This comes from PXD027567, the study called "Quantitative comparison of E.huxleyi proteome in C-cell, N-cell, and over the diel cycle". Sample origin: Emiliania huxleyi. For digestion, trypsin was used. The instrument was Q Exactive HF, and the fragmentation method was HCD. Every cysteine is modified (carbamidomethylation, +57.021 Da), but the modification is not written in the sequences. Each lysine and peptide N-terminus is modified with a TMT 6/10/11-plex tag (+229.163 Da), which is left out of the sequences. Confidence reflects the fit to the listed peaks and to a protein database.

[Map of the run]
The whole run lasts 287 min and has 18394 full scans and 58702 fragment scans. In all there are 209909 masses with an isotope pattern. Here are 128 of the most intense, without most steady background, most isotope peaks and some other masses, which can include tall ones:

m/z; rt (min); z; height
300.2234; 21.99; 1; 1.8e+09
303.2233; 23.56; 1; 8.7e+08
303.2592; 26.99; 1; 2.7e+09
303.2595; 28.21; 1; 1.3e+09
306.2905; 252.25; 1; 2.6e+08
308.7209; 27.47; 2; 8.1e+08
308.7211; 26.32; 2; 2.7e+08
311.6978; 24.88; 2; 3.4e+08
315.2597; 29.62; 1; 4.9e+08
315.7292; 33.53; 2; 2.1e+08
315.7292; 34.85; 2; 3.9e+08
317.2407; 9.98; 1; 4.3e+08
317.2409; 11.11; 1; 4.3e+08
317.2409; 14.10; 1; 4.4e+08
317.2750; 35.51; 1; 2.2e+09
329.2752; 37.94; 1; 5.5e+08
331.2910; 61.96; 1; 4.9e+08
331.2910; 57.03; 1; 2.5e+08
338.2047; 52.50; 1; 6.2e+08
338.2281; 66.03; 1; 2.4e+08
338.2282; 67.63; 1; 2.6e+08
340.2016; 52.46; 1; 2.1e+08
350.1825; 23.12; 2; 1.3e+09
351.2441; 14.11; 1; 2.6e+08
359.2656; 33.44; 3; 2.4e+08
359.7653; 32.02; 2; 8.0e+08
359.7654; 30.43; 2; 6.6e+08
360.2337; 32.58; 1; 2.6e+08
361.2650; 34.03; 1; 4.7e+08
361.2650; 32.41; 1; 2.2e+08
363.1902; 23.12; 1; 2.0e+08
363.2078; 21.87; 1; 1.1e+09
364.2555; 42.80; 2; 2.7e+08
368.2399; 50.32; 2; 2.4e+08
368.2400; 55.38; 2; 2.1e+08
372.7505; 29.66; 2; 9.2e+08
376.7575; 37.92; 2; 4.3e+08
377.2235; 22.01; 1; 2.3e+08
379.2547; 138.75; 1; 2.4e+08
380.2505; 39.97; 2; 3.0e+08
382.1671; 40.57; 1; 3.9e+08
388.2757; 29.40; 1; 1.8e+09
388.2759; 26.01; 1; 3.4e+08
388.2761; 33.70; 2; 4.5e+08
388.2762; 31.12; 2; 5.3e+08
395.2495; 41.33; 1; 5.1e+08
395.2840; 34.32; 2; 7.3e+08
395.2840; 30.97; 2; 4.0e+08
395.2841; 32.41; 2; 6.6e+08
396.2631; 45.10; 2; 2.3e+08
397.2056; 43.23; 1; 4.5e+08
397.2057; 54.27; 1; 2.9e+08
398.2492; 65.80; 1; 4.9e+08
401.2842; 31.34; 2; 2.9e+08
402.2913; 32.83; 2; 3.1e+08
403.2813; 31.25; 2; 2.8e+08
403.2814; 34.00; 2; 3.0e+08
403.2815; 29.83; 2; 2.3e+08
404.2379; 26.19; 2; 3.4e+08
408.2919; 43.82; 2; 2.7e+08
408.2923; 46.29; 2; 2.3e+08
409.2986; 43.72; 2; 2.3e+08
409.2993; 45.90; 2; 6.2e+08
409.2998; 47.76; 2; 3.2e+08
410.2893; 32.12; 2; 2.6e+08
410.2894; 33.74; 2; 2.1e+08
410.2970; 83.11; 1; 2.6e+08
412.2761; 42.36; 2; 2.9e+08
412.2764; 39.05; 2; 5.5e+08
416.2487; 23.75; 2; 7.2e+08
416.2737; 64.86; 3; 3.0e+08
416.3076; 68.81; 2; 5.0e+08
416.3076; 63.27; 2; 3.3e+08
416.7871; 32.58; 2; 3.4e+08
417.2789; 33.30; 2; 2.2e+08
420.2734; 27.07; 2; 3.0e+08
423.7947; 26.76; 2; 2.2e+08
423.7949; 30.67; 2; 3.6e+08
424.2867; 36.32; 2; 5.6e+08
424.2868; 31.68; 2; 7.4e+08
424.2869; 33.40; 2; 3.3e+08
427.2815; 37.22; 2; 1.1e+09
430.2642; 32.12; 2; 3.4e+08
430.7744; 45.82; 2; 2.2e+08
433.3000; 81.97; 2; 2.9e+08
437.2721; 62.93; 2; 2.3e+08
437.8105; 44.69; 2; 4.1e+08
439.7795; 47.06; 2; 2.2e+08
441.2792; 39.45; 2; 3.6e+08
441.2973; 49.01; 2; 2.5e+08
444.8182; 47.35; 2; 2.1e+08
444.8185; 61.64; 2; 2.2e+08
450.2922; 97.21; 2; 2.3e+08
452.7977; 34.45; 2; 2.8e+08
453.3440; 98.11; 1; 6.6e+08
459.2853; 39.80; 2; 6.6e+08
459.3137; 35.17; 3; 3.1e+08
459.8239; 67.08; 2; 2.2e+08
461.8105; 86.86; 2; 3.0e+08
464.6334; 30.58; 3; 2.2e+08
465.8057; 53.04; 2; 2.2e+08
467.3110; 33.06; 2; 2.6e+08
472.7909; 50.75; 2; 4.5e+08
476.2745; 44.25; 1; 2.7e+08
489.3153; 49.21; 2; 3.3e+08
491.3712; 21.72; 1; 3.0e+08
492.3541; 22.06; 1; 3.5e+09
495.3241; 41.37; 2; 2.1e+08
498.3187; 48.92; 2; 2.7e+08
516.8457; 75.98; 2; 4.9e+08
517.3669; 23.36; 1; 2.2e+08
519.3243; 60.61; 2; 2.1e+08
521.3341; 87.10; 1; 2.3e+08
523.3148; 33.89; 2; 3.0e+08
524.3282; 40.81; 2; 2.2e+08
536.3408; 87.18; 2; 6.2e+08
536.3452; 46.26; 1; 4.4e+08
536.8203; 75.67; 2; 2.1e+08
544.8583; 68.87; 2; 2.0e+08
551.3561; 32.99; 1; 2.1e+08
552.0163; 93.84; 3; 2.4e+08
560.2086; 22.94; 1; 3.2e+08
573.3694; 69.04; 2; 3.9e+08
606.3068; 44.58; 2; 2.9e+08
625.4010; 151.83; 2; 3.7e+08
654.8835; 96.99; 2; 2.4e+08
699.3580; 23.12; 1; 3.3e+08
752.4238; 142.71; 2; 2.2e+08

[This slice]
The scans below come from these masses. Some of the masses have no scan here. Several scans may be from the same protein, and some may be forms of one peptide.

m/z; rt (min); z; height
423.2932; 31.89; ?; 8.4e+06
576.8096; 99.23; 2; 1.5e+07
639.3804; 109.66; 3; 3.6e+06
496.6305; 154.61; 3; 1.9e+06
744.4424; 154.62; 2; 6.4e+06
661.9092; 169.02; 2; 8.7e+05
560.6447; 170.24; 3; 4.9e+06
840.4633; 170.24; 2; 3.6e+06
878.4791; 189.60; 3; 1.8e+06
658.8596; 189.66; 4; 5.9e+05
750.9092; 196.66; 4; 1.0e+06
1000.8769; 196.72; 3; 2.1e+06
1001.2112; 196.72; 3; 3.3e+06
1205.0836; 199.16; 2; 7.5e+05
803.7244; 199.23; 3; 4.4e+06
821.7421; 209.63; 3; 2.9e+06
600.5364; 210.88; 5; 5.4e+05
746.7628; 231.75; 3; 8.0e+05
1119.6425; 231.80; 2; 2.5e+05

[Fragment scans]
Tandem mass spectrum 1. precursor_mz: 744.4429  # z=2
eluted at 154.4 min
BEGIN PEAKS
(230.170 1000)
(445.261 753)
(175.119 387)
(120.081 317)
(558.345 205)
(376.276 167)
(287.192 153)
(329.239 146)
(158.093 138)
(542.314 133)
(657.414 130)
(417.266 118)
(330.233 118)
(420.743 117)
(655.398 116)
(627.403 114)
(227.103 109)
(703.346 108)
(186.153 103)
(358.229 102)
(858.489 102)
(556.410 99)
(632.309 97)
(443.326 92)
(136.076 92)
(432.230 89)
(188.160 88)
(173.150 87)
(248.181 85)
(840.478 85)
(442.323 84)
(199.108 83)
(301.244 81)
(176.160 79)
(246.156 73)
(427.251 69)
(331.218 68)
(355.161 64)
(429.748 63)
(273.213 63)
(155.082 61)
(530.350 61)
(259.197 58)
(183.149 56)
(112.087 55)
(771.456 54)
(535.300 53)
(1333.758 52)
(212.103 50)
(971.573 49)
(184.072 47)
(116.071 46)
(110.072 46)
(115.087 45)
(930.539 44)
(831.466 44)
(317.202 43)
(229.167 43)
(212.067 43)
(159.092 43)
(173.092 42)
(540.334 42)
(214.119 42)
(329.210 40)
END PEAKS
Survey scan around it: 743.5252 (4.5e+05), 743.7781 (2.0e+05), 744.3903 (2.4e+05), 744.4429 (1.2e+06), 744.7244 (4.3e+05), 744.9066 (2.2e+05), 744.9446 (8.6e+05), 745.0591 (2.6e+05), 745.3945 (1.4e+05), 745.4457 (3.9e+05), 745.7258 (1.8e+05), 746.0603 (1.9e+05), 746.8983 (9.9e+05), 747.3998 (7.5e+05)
Peaks accounted for: [(175.12, "y1"), (246.16, "y2"), (831.47, "y8"), (930.54, "y9"), (287.19, "b1"), (358.23, "b2"), (445.26, "b3"), (558.35, "b4"), (657.41, "b5"), (771.46, "b6"), (858.49, "b7"), (971.57, "b8"), (158.09, "y1-NH3"), (427.25, "b3-H2O"), (540.33, "b4-H2O"), (840.48, "b7-H2O"), (259.20, "a1"), (330.23, "a2"), (417.27, "a3"), (530.35, "a4"), (112.09, "immonium R-NH3"), (230.17, "whole tag")]
Proposed peptides:
  GASIVNSIVATAR | firm
Protein: magnesium chelatase (EMIHUDRAFT_309350, R1F8J6)

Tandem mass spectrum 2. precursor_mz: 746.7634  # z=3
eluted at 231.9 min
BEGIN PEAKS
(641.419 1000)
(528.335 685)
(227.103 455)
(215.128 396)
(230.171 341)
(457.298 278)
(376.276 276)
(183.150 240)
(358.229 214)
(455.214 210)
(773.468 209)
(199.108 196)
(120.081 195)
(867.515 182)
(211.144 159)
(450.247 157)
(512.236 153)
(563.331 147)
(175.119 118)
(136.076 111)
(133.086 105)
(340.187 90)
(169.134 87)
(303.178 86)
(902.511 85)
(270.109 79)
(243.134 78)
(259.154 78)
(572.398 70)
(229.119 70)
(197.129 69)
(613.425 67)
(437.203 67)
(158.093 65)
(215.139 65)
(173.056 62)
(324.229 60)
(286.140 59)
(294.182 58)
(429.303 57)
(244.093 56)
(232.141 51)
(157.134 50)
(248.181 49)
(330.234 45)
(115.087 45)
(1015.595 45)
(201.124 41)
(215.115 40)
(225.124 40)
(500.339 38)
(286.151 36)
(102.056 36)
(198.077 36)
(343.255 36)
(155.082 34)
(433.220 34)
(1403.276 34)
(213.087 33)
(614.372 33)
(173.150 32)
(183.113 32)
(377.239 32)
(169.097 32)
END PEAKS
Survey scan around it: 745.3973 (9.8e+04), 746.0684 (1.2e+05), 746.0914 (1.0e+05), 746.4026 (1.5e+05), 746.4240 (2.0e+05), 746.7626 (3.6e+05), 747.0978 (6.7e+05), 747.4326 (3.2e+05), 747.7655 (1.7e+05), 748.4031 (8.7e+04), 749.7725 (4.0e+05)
Peaks accounted for: [(175.12, "y1"), (232.14, "y2"), (303.18, "y3"), (450.25, "y4"), (563.33, "y5"), (773.47, "y7"), (902.51, "y8"), (1015.60, "y9"), (358.23, "b1"), (457.30, "b2"), (528.34, "b3"), (641.42, "b4"), (867.52, "b6"), (158.09, "y1-NH3"), (215.12, "y2-NH3"), (286.15, "y3-NH3"), (433.22, "y4-NH3"), (330.23, "a1"), (429.30, "a2"), (500.34, "a3"), (613.43, "a4"), (173.06, "DG internal"), (183.15, "LP-CO internal"), (199.11, "PE-CO internal"), (201.12, "LD-CO internal"), (211.14, "LP internal"), (215.14, "EL-CO internal"), (225.12, "EL-H2O internal"), (227.10, "PE internal"), (229.12, "LD internal"), (243.13, "EL internal"), (244.09, "DGA internal"), (286.14, "LDG internal"), (324.23, "PII internal"), (340.19, "LPE internal"), (455.21, "PELD internal"), (512.24, "PELDG internal"), (102.06, "immonium E"), (120.08, "immonium F"), (230.17, "whole tag")]
Proposed peptides:
  QVALPELDGAIEPIIFAGR | firm
Protein: magnesium chelatase (EMIHUDRAFT_309350, R1F8J6)

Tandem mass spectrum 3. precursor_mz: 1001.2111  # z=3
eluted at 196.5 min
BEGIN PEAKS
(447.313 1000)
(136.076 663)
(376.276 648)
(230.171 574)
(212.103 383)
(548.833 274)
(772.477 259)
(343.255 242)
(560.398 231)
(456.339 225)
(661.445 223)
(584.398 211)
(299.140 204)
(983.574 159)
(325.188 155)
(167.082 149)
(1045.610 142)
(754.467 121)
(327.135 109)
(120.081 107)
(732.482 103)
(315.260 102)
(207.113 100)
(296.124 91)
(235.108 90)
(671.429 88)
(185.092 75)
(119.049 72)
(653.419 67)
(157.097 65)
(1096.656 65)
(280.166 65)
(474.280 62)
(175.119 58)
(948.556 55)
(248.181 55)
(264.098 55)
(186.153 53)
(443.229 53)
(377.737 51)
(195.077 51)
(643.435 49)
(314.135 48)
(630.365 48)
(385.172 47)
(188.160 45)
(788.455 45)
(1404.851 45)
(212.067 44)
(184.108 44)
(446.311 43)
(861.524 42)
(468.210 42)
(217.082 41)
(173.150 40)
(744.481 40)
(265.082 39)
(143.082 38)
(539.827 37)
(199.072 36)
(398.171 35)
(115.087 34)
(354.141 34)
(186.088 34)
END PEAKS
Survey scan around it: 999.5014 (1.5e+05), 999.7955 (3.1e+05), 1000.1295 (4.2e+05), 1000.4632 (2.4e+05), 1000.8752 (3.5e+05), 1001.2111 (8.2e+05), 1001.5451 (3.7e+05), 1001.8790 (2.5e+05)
Peaks accounted for: [(376.28, "y1"), (447.31, "y2"), (560.40, "y3"), (661.45, "y4"), (732.48, "y5"), (861.52, "y6"), (948.56, "y7"), (1045.61, "y8"), (343.26, "b1"), (456.34, "b2"), (584.40, "b3"), (671.43, "b4"), (772.48, "b5"), (983.57, "b7"), (1096.66, "b8"), (643.44, "y4-H2O"), (653.42, "b4-H2O"), (754.47, "b5-H2O"), (315.26, "a1"), (744.48, "a5"), (115.09, "AA-CO internal"), (143.08, "AA internal"), (157.10, "PS-CO internal"), (167.08, "PS-H2O internal"), (184.11, "PN-CO internal"), (185.09, "PS internal"), (186.09, "AN internal"), (199.07, "SE-H2O internal"), (207.11, "YA-CO internal"), (212.10, "PN internal"), (217.08, "SE internal"), (235.11, "YA internal"), (296.12, "PSE-H2O internal"), (299.14, "YY-CO internal"), (314.14, "PSE internal"), (325.19, "PNL internal"), (327.14, "YY internal"), (385.17, "PSEA internal"), (398.17, "YYA internal"), (136.08, "immonium Y"), (230.17, "whole tag")]
Proposed peptides:
  LIQSTPNLYYYAANNPSEATIAK at M+1 | firm
Protein: magnesium chelatase (EMIHUDRAFT_309350, R1F8J6)

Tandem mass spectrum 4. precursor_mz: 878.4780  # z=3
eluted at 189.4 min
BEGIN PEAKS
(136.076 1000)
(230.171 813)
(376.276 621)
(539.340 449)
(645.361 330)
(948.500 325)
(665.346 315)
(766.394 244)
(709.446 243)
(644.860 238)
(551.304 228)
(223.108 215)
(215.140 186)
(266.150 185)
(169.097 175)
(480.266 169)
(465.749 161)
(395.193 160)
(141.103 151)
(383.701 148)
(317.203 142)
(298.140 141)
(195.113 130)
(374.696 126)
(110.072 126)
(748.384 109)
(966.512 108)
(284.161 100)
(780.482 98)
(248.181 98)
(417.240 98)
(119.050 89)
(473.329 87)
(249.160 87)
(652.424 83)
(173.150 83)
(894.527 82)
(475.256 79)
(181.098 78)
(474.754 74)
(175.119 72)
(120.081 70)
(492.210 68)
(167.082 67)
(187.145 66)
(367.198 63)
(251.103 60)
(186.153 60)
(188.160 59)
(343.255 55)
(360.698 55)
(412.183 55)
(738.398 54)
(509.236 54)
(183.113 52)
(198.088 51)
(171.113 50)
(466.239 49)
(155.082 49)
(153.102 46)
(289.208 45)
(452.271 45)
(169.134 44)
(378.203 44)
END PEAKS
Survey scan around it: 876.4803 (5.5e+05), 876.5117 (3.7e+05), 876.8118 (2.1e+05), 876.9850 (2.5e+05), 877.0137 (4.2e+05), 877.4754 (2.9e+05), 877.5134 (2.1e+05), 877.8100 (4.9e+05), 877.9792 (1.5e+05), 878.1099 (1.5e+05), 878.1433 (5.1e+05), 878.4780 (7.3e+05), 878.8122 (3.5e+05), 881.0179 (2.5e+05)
Peaks accounted for: [(376.28, "y1"), (539.34, "y2"), (652.42, "y3"), (709.45, "y4"), (780.48, "y5"), (894.53, "y6"), (644.86, "y10²⁺"), (317.20, "b1"), (480.27, "b2"), (551.30, "b3"), (665.35, "b4"), (766.39, "b5"), (966.51, "b7"), (748.38, "b5-H2O"), (948.50, "b7-H2O"), (289.21, "a1"), (452.27, "a2"), (738.40, "a5"), (141.10, "PA-CO internal"), (169.10, "PA internal"), (171.11, "GL internal"), (187.15, "TI-CO internal"), (195.11, "PP internal"), (215.14, "TI internal"), (223.11, "SY-CO internal"), (251.10, "SY internal"), (266.15, "PPA internal"), (298.14, "PAE internal"), (367.20, "TPPA internal"), (378.20, "YLT internal"), (395.19, "PPAE internal"), (412.18, "PAEN internal"), (475.26, "YLTP internal"), (509.24, "PPAEN internal"), (136.08, "immonium Y"), (230.17, "whole tag"), (645.36, "y10²⁺ 13C")]
Proposed peptides:
  SYANTISYLTPPAENAGLYK at M+2 | firm
Protein: magnesium chelatase (EMIHUDRAFT_309350, R1F8J6)

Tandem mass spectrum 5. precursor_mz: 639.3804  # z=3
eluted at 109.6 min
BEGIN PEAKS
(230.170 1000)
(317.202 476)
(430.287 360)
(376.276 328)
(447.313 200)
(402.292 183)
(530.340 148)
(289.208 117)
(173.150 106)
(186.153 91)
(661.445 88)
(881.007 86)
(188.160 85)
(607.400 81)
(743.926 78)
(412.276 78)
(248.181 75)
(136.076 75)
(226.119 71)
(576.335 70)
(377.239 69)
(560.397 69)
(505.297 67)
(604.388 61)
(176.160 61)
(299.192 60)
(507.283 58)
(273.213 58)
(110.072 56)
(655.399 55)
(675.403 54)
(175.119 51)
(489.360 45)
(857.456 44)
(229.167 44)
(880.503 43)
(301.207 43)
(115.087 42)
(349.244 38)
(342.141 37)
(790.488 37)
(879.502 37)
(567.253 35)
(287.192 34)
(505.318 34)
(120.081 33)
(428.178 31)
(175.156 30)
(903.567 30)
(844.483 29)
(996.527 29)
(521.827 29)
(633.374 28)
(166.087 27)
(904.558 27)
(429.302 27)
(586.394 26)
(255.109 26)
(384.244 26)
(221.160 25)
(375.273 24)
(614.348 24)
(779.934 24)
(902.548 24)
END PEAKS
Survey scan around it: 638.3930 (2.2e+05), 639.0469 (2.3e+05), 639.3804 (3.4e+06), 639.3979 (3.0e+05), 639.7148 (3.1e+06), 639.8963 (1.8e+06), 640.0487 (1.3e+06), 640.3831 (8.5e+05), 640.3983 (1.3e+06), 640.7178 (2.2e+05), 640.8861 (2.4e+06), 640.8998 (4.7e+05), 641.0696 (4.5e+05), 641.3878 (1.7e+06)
Peaks accounted for: [(376.28, "y1"), (447.31, "y2"), (560.40, "y3"), (661.45, "y4"), (790.49, "y5"), (903.57, "y6"), (530.34, "y7²⁺"), (743.93, "y11²⁺"), (317.20, "b1"), (430.29, "b2"), (655.40, "b4"), (857.46, "b6"), (507.28, "b7²⁺"), (429.30, "y2-H2O"), (521.83, "y7-NH3²⁺"), (412.28, "b2-H2O"), (996.53, "b7-NH3"), (289.21, "a1"), (402.29, "a2"), (633.37, "p-H2O³⁺"), (226.12, "PQ internal"), (428.18, "PQSD internal"), (230.17, "whole tag")]
Proposed peptides:
  SIPQSDRIETLAK | firm
Protein: magnesium chelatase (EMIHUDRAFT_309350, R1F8J6)
Further peaks fit a co-eluting peptide: FQAVVEK (2+, m/z 639.90): b2 505.30, y2 505.32, b3 576.34, y3 604.39, b4 675.40, y6 902.55

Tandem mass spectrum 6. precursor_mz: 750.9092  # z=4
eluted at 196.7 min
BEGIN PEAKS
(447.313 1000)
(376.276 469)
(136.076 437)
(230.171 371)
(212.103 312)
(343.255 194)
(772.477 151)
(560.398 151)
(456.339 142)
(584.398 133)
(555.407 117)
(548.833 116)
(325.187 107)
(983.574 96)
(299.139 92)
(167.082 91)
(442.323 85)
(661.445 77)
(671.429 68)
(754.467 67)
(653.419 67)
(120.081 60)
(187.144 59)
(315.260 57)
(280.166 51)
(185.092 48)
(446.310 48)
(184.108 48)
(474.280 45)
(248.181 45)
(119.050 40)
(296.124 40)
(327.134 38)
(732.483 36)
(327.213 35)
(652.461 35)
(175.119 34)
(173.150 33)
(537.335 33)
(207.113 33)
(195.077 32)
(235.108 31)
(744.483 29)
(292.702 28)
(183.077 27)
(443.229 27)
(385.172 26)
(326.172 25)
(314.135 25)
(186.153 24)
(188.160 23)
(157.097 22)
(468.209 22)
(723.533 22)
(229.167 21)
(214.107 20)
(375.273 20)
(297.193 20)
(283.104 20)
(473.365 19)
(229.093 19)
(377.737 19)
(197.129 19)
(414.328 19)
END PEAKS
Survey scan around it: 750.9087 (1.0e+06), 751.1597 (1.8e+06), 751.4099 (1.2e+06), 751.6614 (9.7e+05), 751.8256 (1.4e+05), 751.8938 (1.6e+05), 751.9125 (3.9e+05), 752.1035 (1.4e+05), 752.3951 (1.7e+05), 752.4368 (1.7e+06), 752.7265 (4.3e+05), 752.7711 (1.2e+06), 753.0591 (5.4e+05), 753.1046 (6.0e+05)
Peaks accounted for: [(376.28, "y1"), (447.31, "y2"), (560.40, "y3"), (661.45, "y4"), (732.48, "y5"), (343.26, "b1"), (456.34, "b2"), (584.40, "b3"), (671.43, "b4"), (772.48, "b5"), (983.57, "b7"), (653.42, "b4-H2O"), (754.47, "b5-H2O"), (315.26, "a1"), (744.48, "a5"), (157.10, "PS-CO internal"), (167.08, "PS-H2O internal"), (184.11, "PN-CO internal"), (185.09, "PS internal"), (207.11, "YA-CO internal"), (212.10, "PN internal"), (229.09, "NN internal"), (235.11, "YA internal"), (296.12, "PSE-H2O internal"), (299.14, "YY-CO internal"), (314.14, "PSE internal"), (325.19, "PNL internal"), (327.13, "YY internal"), (385.17, "PSEA internal"), (136.08, "immonium Y"), (230.17, "whole tag")]
Proposed peptides:
  LIQSTPNLYYYAANNPSEATIAK | firm
Protein: magnesium chelatase (EMIHUDRAFT_309350, R1F8J6)

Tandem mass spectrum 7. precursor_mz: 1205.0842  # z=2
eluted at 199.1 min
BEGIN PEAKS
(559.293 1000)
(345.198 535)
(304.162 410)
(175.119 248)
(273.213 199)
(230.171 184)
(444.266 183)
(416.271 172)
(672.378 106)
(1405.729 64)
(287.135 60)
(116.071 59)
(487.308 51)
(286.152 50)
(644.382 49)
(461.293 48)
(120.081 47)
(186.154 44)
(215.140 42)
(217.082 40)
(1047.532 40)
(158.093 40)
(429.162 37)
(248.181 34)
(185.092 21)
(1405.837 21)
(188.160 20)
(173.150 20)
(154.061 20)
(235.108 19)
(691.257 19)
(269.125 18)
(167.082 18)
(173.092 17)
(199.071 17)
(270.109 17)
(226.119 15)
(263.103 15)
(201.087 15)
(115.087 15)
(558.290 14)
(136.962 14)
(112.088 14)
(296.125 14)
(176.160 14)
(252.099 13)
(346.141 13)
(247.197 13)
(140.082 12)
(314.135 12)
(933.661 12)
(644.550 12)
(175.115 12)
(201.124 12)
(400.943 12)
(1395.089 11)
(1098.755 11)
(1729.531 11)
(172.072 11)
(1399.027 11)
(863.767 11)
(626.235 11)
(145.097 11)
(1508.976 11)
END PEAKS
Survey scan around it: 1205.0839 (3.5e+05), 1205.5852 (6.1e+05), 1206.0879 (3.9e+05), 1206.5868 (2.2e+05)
Peaks accounted for: [(175.12, "y1"), (304.16, "y2"), (1047.53, "y9"), (345.20, "b1"), (444.27, "b2"), (559.29, "b3"), (672.38, "b4"), (158.09, "y1-NH3"), (286.15, "y2-H2O"), (287.14, "y2-NH3"), (416.27, "a2"), (644.38, "a4"), (145.10, "TA-CO internal"), (167.08, "PS-H2O internal"), (173.09, "TA internal"), (185.09, "PS internal"), (199.07, "SE-H2O internal"), (201.09, "AE internal"), (215.14, "LT internal"), (217.08, "SE internal"), (235.11, "DF-CO internal"), (263.10, "DF internal"), (296.13, "PSE-H2O internal"), (314.14, "PSE internal"), (429.16, "PSED internal"), (691.26, "PSEDFD internal"), (112.09, "immonium R-NH3"), (120.08, "immonium F"), (230.17, "whole tag")]
Proposed peptides:
  DVDLPSEDFDTAELTLDER | fair
Protein: magnesium chelatase (EMIHUDRAFT_309350, R1F8J6), if the peptide is right

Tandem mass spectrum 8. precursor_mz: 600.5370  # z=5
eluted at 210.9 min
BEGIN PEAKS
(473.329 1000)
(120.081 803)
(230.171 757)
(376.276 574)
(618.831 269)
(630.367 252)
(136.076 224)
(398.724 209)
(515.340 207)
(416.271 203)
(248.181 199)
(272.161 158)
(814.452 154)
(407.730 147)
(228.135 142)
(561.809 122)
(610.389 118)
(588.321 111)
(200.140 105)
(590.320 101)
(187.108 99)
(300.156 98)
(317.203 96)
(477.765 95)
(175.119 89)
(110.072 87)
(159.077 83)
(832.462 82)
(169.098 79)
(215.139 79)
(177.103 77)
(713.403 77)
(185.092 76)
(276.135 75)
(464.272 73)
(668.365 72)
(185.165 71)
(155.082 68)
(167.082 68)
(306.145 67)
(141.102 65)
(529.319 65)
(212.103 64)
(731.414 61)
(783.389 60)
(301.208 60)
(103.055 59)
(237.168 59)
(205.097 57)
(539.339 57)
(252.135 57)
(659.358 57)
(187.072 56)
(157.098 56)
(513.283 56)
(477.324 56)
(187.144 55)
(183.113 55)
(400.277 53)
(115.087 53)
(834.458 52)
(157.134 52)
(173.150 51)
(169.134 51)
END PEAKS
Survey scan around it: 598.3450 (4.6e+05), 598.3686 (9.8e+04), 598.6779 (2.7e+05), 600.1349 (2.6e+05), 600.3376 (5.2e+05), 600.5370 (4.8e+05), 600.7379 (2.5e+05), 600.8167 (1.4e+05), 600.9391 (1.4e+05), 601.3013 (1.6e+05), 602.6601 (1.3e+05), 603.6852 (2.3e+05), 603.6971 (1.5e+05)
Peaks accounted for: [(376.28, "y1"), (473.33, "y2"), (237.17, "y2²⁺"), (610.39, "y3"), (477.77, "y6²⁺"), (513.28, "y7²⁺"), (561.81, "y8²⁺"), (590.32, "y9²⁺"), (618.83, "y10²⁺"), (668.37, "y11²⁺"), (317.20, "b1"), (416.27, "b2"), (515.34, "b3"), (630.37, "b4"), (731.41, "b5"), (832.46, "b6"), (659.36, "y11-H2O²⁺"), (713.40, "b5-H2O"), (814.45, "b6-H2O"), (141.10, "PA-CO internal"), (155.08, "GP internal"), (157.10, "VG internal"), (159.08, "TG internal"), (169.10, "PA internal"), (177.10, "GF-CO internal"), (187.14, "TI-CO internal"), (200.14, "IN-CO internal"), (205.10, "GF internal"), (212.10, "GGP internal"), (215.14, "TI internal"), (228.14, "IN internal"), (272.16, "LTG internal"), (276.14, "GFA internal"), (306.15, "TGF internal"), (110.07, "immonium H"), (120.08, "immonium F"), (230.17, "whole tag")]
Proposed peptides:
  SVVDTTINLTGFALVGGPATQDHPK at M+2 | firm
Protein: magnesium chelatase (EMIHUDRAFT_309350, R1F8J6)

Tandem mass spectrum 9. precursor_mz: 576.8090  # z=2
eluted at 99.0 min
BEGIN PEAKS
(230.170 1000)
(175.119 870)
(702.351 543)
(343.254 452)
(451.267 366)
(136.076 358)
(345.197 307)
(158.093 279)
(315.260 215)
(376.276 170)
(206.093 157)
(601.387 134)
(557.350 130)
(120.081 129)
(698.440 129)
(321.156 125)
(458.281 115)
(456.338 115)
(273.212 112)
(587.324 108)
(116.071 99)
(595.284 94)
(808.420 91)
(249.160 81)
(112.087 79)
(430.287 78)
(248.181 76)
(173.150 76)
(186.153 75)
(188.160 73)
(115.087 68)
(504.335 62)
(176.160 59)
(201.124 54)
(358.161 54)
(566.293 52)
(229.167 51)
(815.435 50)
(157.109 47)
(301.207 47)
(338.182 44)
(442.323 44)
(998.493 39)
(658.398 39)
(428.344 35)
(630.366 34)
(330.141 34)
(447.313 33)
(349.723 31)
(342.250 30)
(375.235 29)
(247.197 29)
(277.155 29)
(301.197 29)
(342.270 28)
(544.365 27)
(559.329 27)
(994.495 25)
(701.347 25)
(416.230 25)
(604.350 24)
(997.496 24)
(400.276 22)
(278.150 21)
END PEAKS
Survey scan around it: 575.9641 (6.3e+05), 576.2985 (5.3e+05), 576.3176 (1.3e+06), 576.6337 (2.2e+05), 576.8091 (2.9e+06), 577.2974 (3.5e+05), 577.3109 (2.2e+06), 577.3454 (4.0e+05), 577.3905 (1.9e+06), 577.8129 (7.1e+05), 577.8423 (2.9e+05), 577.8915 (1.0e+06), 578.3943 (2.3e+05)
Peaks accounted for: [(175.12, "y1"), (338.18, "y2"), (451.27, "y3"), (566.29, "y4"), (808.42, "y6"), (345.20, "b1"), (458.28, "b2"), (587.32, "b3"), (702.35, "b4"), (815.44, "b5"), (157.11, "y1-H2O"), (158.09, "y1-NH3"), (321.16, "y2-NH3"), (430.29, "a2"), (559.33, "a3"), (249.16, "IY-CO internal"), (277.16, "IY internal"), (358.16, "IED internal"), (112.09, "immonium R-NH3"), (136.08, "immonium Y"), (230.17, "whole tag")]
Proposed peptides:
  DIEDIYR | firm
Protein: magnesium chelatase (EMIHUDRAFT_309350, R1F8J6)

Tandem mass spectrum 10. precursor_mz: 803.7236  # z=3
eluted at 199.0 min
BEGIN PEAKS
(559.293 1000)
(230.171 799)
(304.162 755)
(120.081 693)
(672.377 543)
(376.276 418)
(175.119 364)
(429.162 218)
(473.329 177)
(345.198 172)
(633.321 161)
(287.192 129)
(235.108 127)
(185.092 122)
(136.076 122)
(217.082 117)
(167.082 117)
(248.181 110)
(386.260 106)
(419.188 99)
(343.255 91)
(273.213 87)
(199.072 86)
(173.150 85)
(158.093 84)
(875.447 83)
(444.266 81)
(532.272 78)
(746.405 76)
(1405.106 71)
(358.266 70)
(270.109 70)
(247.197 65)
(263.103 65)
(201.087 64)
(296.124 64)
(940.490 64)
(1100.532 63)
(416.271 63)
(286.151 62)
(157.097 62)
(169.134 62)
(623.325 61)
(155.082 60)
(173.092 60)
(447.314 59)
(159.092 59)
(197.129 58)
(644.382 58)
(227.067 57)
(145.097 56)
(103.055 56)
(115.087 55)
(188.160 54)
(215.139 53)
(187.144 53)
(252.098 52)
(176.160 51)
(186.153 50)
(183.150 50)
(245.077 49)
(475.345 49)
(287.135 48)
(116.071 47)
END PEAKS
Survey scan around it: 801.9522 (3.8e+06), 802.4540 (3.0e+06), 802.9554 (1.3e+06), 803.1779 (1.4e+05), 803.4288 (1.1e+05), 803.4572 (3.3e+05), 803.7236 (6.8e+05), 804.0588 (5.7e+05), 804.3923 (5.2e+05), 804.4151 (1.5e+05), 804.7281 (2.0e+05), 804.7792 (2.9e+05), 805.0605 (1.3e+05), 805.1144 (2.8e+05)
Peaks accounted for: [(175.12, "y1"), (304.16, "y2"), (419.19, "y3"), (532.27, "y4"), (633.32, "y5"), (746.41, "y6"), (875.45, "y7"), (345.20, "b1"), (444.27, "b2"), (559.29, "b3"), (672.38, "b4"), (1100.53, "b8"), (158.09, "y1-NH3"), (286.15, "y2-H2O"), (287.14, "y2-NH3"), (416.27, "a2"), (644.38, "a4"), (145.10, "TA-CO internal"), (155.08, "TA-H2O internal"), (157.10, "PS-CO internal"), (167.08, "PS-H2O internal"), (173.09, "TA internal"), (185.09, "PS internal"), (187.14, "LT-CO internal"), (197.13, "LT-H2O internal"), (199.07, "SE-H2O internal"), (201.09, "AE internal"), (215.14, "LT internal"), (217.08, "SE internal"), (227.07, "ED-H2O internal"), (235.11, "DF-CO internal"), (245.08, "ED internal"), (263.10, "DF internal"), (429.16, "PSED internal"), (120.08, "immonium F"), (230.17, "whole tag")]
Proposed peptides:
  DVDLPSEDFDTAELTLDER | firm
Protein: magnesium chelatase (EMIHUDRAFT_309350, R1F8J6)

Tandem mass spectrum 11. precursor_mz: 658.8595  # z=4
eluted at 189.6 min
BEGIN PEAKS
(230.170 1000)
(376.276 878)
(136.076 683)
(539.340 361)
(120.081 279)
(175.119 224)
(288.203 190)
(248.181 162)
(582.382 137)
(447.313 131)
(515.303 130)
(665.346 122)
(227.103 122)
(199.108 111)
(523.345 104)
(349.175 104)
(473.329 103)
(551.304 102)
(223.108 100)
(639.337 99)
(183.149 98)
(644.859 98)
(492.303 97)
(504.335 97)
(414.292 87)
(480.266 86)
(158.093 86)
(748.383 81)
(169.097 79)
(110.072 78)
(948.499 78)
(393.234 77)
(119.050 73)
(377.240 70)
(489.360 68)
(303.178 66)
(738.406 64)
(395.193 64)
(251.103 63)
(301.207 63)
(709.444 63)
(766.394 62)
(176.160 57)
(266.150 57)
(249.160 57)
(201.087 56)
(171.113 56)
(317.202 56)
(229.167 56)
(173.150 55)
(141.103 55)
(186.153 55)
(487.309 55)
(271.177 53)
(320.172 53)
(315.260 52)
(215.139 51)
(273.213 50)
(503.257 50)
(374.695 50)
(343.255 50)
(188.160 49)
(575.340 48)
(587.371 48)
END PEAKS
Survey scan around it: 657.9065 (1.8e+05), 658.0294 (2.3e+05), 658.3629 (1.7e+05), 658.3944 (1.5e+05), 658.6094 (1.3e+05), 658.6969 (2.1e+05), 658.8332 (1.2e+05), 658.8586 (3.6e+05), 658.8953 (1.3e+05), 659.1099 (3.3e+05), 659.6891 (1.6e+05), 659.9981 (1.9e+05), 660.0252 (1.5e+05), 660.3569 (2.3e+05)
Peaks accounted for: [(376.28, "y1"), (539.34, "y2"), (709.44, "y4"), (644.86, "y10²⁺"), (317.20, "b1"), (480.27, "b2"), (551.30, "b3"), (665.35, "b4"), (766.39, "b5"), (748.38, "b5-H2O"), (948.50, "b7-H2O"), (266.15, "PPA internal"), (395.19, "PPAE internal"), (136.08, "immonium Y"), (230.17, "whole tag")]
Proposed peptides:
  SYANTISYLTPPAENAGLYK at M+1 | good
Protein: magnesium chelatase (EMIHUDRAFT_309350, R1F8J6)

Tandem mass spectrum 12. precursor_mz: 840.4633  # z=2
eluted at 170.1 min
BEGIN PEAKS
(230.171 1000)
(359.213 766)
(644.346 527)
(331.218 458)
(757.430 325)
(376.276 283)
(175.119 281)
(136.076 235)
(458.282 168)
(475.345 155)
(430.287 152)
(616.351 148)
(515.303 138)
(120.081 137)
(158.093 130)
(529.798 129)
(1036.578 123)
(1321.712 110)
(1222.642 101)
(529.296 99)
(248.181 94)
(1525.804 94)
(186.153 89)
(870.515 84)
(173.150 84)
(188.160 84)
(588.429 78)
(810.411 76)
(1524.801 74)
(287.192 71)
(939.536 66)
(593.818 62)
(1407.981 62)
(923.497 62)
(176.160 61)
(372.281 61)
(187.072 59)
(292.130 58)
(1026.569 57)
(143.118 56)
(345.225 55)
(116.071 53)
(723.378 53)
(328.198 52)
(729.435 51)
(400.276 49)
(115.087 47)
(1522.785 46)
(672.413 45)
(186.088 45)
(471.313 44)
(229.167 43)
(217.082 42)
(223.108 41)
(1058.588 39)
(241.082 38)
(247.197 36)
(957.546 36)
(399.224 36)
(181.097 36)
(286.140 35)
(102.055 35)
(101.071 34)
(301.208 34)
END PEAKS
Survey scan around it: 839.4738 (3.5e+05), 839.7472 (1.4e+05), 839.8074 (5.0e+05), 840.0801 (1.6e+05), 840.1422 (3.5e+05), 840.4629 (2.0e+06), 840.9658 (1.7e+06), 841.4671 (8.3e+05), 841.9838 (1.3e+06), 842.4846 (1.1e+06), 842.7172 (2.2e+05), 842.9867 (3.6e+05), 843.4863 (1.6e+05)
Peaks accounted for: [(175.12, "y1"), (345.23, "y3"), (723.38, "y6"), (810.41, "y7"), (923.50, "y8"), (1036.58, "y9"), (1222.64, "y11"), (1321.71, "y12"), (359.21, "b1"), (458.28, "b2"), (515.30, "b3"), (644.35, "b4"), (757.43, "b5"), (870.52, "b6"), (957.55, "b7"), (158.09, "y1-NH3"), (328.20, "y3-NH3"), (939.54, "b7-H2O"), (1026.57, "b8-H2O"), (331.22, "a1"), (430.29, "a2"), (616.35, "a4"), (729.44, "a5"), (186.09, "QG internal"), (187.07, "GE internal"), (286.14, "VGE internal"), (292.13, "YQ internal"), (399.22, "VGEL internal"), (101.07, "immonium Q"), (102.06, "immonium E"), (136.08, "immonium Y"), (230.17, "whole tag")]
Proposed peptides:
  EVGELISSYQGLR | firm
Protein: magnesium chelatase (EMIHUDRAFT_309350, R1F8J6)

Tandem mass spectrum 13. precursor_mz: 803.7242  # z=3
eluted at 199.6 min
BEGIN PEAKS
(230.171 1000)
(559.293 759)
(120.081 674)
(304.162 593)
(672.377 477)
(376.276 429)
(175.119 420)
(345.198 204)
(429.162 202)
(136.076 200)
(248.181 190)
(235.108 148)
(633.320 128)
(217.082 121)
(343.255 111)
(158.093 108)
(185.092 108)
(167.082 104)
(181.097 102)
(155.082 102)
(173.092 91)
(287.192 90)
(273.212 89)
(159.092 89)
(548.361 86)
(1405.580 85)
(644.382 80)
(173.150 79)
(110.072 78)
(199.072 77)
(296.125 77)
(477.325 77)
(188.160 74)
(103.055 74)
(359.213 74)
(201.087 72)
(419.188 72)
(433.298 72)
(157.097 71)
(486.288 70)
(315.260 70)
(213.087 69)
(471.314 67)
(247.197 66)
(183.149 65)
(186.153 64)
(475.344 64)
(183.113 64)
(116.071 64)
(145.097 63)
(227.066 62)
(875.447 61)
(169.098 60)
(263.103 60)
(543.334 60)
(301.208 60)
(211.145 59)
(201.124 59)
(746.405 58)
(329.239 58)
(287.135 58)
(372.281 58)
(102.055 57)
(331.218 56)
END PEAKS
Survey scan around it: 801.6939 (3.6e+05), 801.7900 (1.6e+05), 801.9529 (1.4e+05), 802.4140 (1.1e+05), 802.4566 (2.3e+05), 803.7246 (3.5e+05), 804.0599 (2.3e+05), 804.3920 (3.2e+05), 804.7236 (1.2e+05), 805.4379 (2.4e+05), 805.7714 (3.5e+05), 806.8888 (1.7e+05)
The same precursor as scan 10. The peaks in common include that scan's b3, b4, y1, y2, y3, y5, y6 and y7.
Peaks accounted for: [(175.12, "y1"), (304.16, "y2"), (419.19, "y3"), (633.32, "y5"), (746.41, "y6"), (875.45, "y7"), (345.20, "b1"), (559.29, "b3"), (672.38, "b4"), (158.09, "y1-NH3"), (287.14, "y2-NH3"), (644.38, "a4"), (429.16, "PSED internal"), (102.06, "immonium E"), (120.08, "immonium F"), (230.17, "whole tag")]
Proposed peptides:
  DVDLPSEDFDTAELTLDER | firm
Protein: magnesium chelatase (EMIHUDRAFT_309350, R1F8J6)

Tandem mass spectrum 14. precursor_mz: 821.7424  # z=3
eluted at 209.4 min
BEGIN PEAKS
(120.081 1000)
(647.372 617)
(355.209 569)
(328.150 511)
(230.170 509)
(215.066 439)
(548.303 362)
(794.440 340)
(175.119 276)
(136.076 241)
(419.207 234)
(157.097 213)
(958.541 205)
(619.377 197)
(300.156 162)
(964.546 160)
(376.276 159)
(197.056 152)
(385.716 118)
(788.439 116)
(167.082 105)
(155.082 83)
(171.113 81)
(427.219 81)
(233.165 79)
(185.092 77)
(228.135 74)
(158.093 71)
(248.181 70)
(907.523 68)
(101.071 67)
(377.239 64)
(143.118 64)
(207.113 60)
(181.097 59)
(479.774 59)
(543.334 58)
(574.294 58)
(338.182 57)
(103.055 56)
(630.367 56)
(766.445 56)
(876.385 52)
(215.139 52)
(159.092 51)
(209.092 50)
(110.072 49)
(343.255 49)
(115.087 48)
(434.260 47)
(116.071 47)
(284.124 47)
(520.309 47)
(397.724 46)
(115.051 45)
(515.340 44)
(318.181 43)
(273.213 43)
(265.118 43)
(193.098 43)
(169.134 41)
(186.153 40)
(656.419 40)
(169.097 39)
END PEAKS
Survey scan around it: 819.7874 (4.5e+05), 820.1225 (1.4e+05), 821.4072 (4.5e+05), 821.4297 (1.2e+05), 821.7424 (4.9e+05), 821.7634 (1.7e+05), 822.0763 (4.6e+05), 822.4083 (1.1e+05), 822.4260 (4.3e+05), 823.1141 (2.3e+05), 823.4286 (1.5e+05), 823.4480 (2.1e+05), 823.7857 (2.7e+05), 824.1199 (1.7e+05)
Peaks accounted for: [(175.12, "y1"), (419.21, "y3"), (377.24, "b1"), (434.26, "b2"), (548.30, "b3"), (647.37, "b4"), (794.44, "b5"), (907.52, "b6"), (964.55, "b7"), (158.09, "y1-NH3"), (355.21, "y3-CH4SO"), (876.39, "y8-CH4SO"), (520.31, "a3"), (619.38, "a4"), (766.45, "a5"), (318.18, "FIG internal"), (101.07, "immonium Q"), (120.08, "immonium F"), (136.08, "immonium Y"), (230.17, "whole tag")]
Proposed peptides:
  FGNVFIGVQPSFGYEGDPM(ox)R at M+1 | good
Protein: magnesium chelatase (EMIHUDRAFT_309350, R1F8J6)

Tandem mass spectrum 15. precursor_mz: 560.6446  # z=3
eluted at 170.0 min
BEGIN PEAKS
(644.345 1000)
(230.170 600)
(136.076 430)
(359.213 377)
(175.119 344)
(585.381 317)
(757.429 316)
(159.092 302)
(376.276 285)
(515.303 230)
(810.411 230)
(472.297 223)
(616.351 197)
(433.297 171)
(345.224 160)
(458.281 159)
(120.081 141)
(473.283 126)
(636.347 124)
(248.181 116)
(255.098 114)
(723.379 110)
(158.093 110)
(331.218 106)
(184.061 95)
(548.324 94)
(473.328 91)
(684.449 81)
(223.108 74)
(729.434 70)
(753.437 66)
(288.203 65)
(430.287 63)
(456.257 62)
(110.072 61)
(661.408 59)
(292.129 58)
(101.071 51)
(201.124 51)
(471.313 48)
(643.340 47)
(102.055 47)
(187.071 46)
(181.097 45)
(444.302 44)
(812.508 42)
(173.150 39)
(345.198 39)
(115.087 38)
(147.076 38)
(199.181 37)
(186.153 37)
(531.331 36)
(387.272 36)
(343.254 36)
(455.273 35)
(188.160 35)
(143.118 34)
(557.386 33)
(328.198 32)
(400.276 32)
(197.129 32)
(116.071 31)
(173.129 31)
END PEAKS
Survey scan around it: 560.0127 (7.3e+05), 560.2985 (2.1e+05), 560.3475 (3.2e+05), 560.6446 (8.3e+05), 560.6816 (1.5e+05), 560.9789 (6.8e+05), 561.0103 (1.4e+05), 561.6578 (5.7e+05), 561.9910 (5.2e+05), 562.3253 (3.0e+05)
Same neutral mass as scan 12, at another charge and at about the same time. Shared peaks include that scan's b2, b3, b4, b5, y1, y3, y6 and y7.
Peaks accounted for: [(175.12, "y1"), (288.20, "y2"), (345.22, "y3"), (473.28, "y4"), (636.35, "y5"), (723.38, "y6"), (810.41, "y7"), (359.21, "b1"), (458.28, "b2"), (515.30, "b3"), (644.35, "b4"), (757.43, "b5"), (158.09, "y1-NH3"), (328.20, "y3-NH3"), (455.27, "y4-H2O"), (456.26, "y4-NH3"), (331.22, "a1"), (430.29, "a2"), (616.35, "a4"), (729.43, "a5"), (173.13, "IS-CO internal"), (187.07, "GE internal"), (201.12, "IS internal"), (292.13, "YQ internal"), (101.07, "immonium Q"), (102.06, "immonium E"), (136.08, "immonium Y"), (230.17, "whole tag")]
Proposed peptides:
  EVGELISSYQGLR | firm
Protein: magnesium chelatase (EMIHUDRAFT_309350, R1F8J6)

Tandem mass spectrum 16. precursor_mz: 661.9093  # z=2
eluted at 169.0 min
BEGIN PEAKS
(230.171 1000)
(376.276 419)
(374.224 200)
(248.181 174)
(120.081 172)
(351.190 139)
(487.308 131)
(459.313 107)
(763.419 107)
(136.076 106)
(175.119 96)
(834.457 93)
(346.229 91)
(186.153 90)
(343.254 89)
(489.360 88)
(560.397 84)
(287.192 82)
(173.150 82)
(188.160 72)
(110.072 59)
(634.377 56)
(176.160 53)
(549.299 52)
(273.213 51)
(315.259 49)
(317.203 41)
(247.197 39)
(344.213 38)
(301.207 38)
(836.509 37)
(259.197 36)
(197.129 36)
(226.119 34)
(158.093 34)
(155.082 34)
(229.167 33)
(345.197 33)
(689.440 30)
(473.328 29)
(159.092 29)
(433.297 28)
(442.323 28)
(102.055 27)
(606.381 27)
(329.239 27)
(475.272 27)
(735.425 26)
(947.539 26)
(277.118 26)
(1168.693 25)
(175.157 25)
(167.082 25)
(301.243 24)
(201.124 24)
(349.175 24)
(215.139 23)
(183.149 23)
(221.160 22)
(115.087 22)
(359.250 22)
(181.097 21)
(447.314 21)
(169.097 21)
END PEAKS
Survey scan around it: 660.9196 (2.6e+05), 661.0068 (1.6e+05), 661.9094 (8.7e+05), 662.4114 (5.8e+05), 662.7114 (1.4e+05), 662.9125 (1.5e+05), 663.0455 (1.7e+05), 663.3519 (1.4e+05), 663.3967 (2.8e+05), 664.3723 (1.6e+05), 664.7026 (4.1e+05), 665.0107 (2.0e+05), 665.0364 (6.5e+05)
Peaks accounted for: [(376.28, "y1"), (489.36, "y2"), (560.40, "y3"), (689.44, "y4"), (836.51, "y5"), (287.19, "b1"), (374.22, "b2"), (487.31, "b3"), (634.38, "b4"), (763.42, "b5"), (834.46, "b6"), (947.54, "b7"), (359.25, "y1-NH3"), (259.20, "a1"), (346.23, "a2"), (459.31, "a3"), (606.38, "a4"), (735.43, "a5"), (102.06, "immonium E"), (120.08, "immonium F"), (230.17, "whole tag")]
Proposed peptides:
  GSIFEALK | firm
Protein: magnesium chelatase (EMIHUDRAFT_309350, R1F8J6)

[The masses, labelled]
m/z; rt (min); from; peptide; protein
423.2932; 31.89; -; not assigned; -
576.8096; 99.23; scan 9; DIEDIYR; magnesium chelatase (R1F8J6)
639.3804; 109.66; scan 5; SIPQSDRIETLAK; magnesium chelatase (R1F8J6)
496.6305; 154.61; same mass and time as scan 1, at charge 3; GASIVNSIVATAR; magnesium chelatase (R1F8J6)
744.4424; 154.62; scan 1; GASIVNSIVATAR; magnesium chelatase (R1F8J6)
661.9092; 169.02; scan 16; GSIFEALK; magnesium chelatase (R1F8J6)
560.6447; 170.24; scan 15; EVGELISSYQGLR; magnesium chelatase (R1F8J6)
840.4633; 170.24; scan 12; EVGELISSYQGLR; magnesium chelatase (R1F8J6)
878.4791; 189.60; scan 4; SYANTISYLTPPAENAGLYK at M+2; magnesium chelatase (R1F8J6)
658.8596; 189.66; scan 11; SYANTISYLTPPAENAGLYK at M+1; magnesium chelatase (R1F8J6)
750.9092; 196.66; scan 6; LIQSTPNLYYYAANNPSEATIAK; magnesium chelatase (R1F8J6)
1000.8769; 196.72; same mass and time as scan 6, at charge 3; LIQSTPNLYYYAANNPSEATIAK; magnesium chelatase (R1F8J6)
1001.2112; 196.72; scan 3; LIQSTPNLYYYAANNPSEATIAK at M+1; magnesium chelatase (R1F8J6)
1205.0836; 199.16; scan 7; DVDLPSEDFDTAELTLDER (uncertain); magnesium chelatase (R1F8J6), if the peptide is right
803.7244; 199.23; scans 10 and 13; DVDLPSEDFDTAELTLDER; magnesium chelatase (R1F8J6)
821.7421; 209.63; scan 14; FGNVFIGVQPSFGYEGDPM(ox)R at M+1; magnesium chelatase (R1F8J6)
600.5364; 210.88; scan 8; SVVDTTINLTGFALVGGPATQDHPK at M+2; magnesium chelatase (R1F8J6)
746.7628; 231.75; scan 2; QVALPELDGAIEPIIFAGR; magnesium chelatase (R1F8J6)
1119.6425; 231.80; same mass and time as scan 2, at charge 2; QVALPELDGAIEPIIFAGR; magnesium chelatase (R1F8J6)

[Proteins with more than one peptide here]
- Scans 1, 2, 3, 4, 5, 6, 8, 9, 10, 11, 12, 13, 14, 15 and 16: 11 peptides of magnesium chelatase (EMIHUDRAFT_309350, R1F8J6). These scans cover residues 327-351, 392-410, 417-429, 471-478, 561-580, 637-659, 662-681, 685-697, 701-713, 720-738 and 804-810 of its 1327 residues. Scan 7 may belong here too.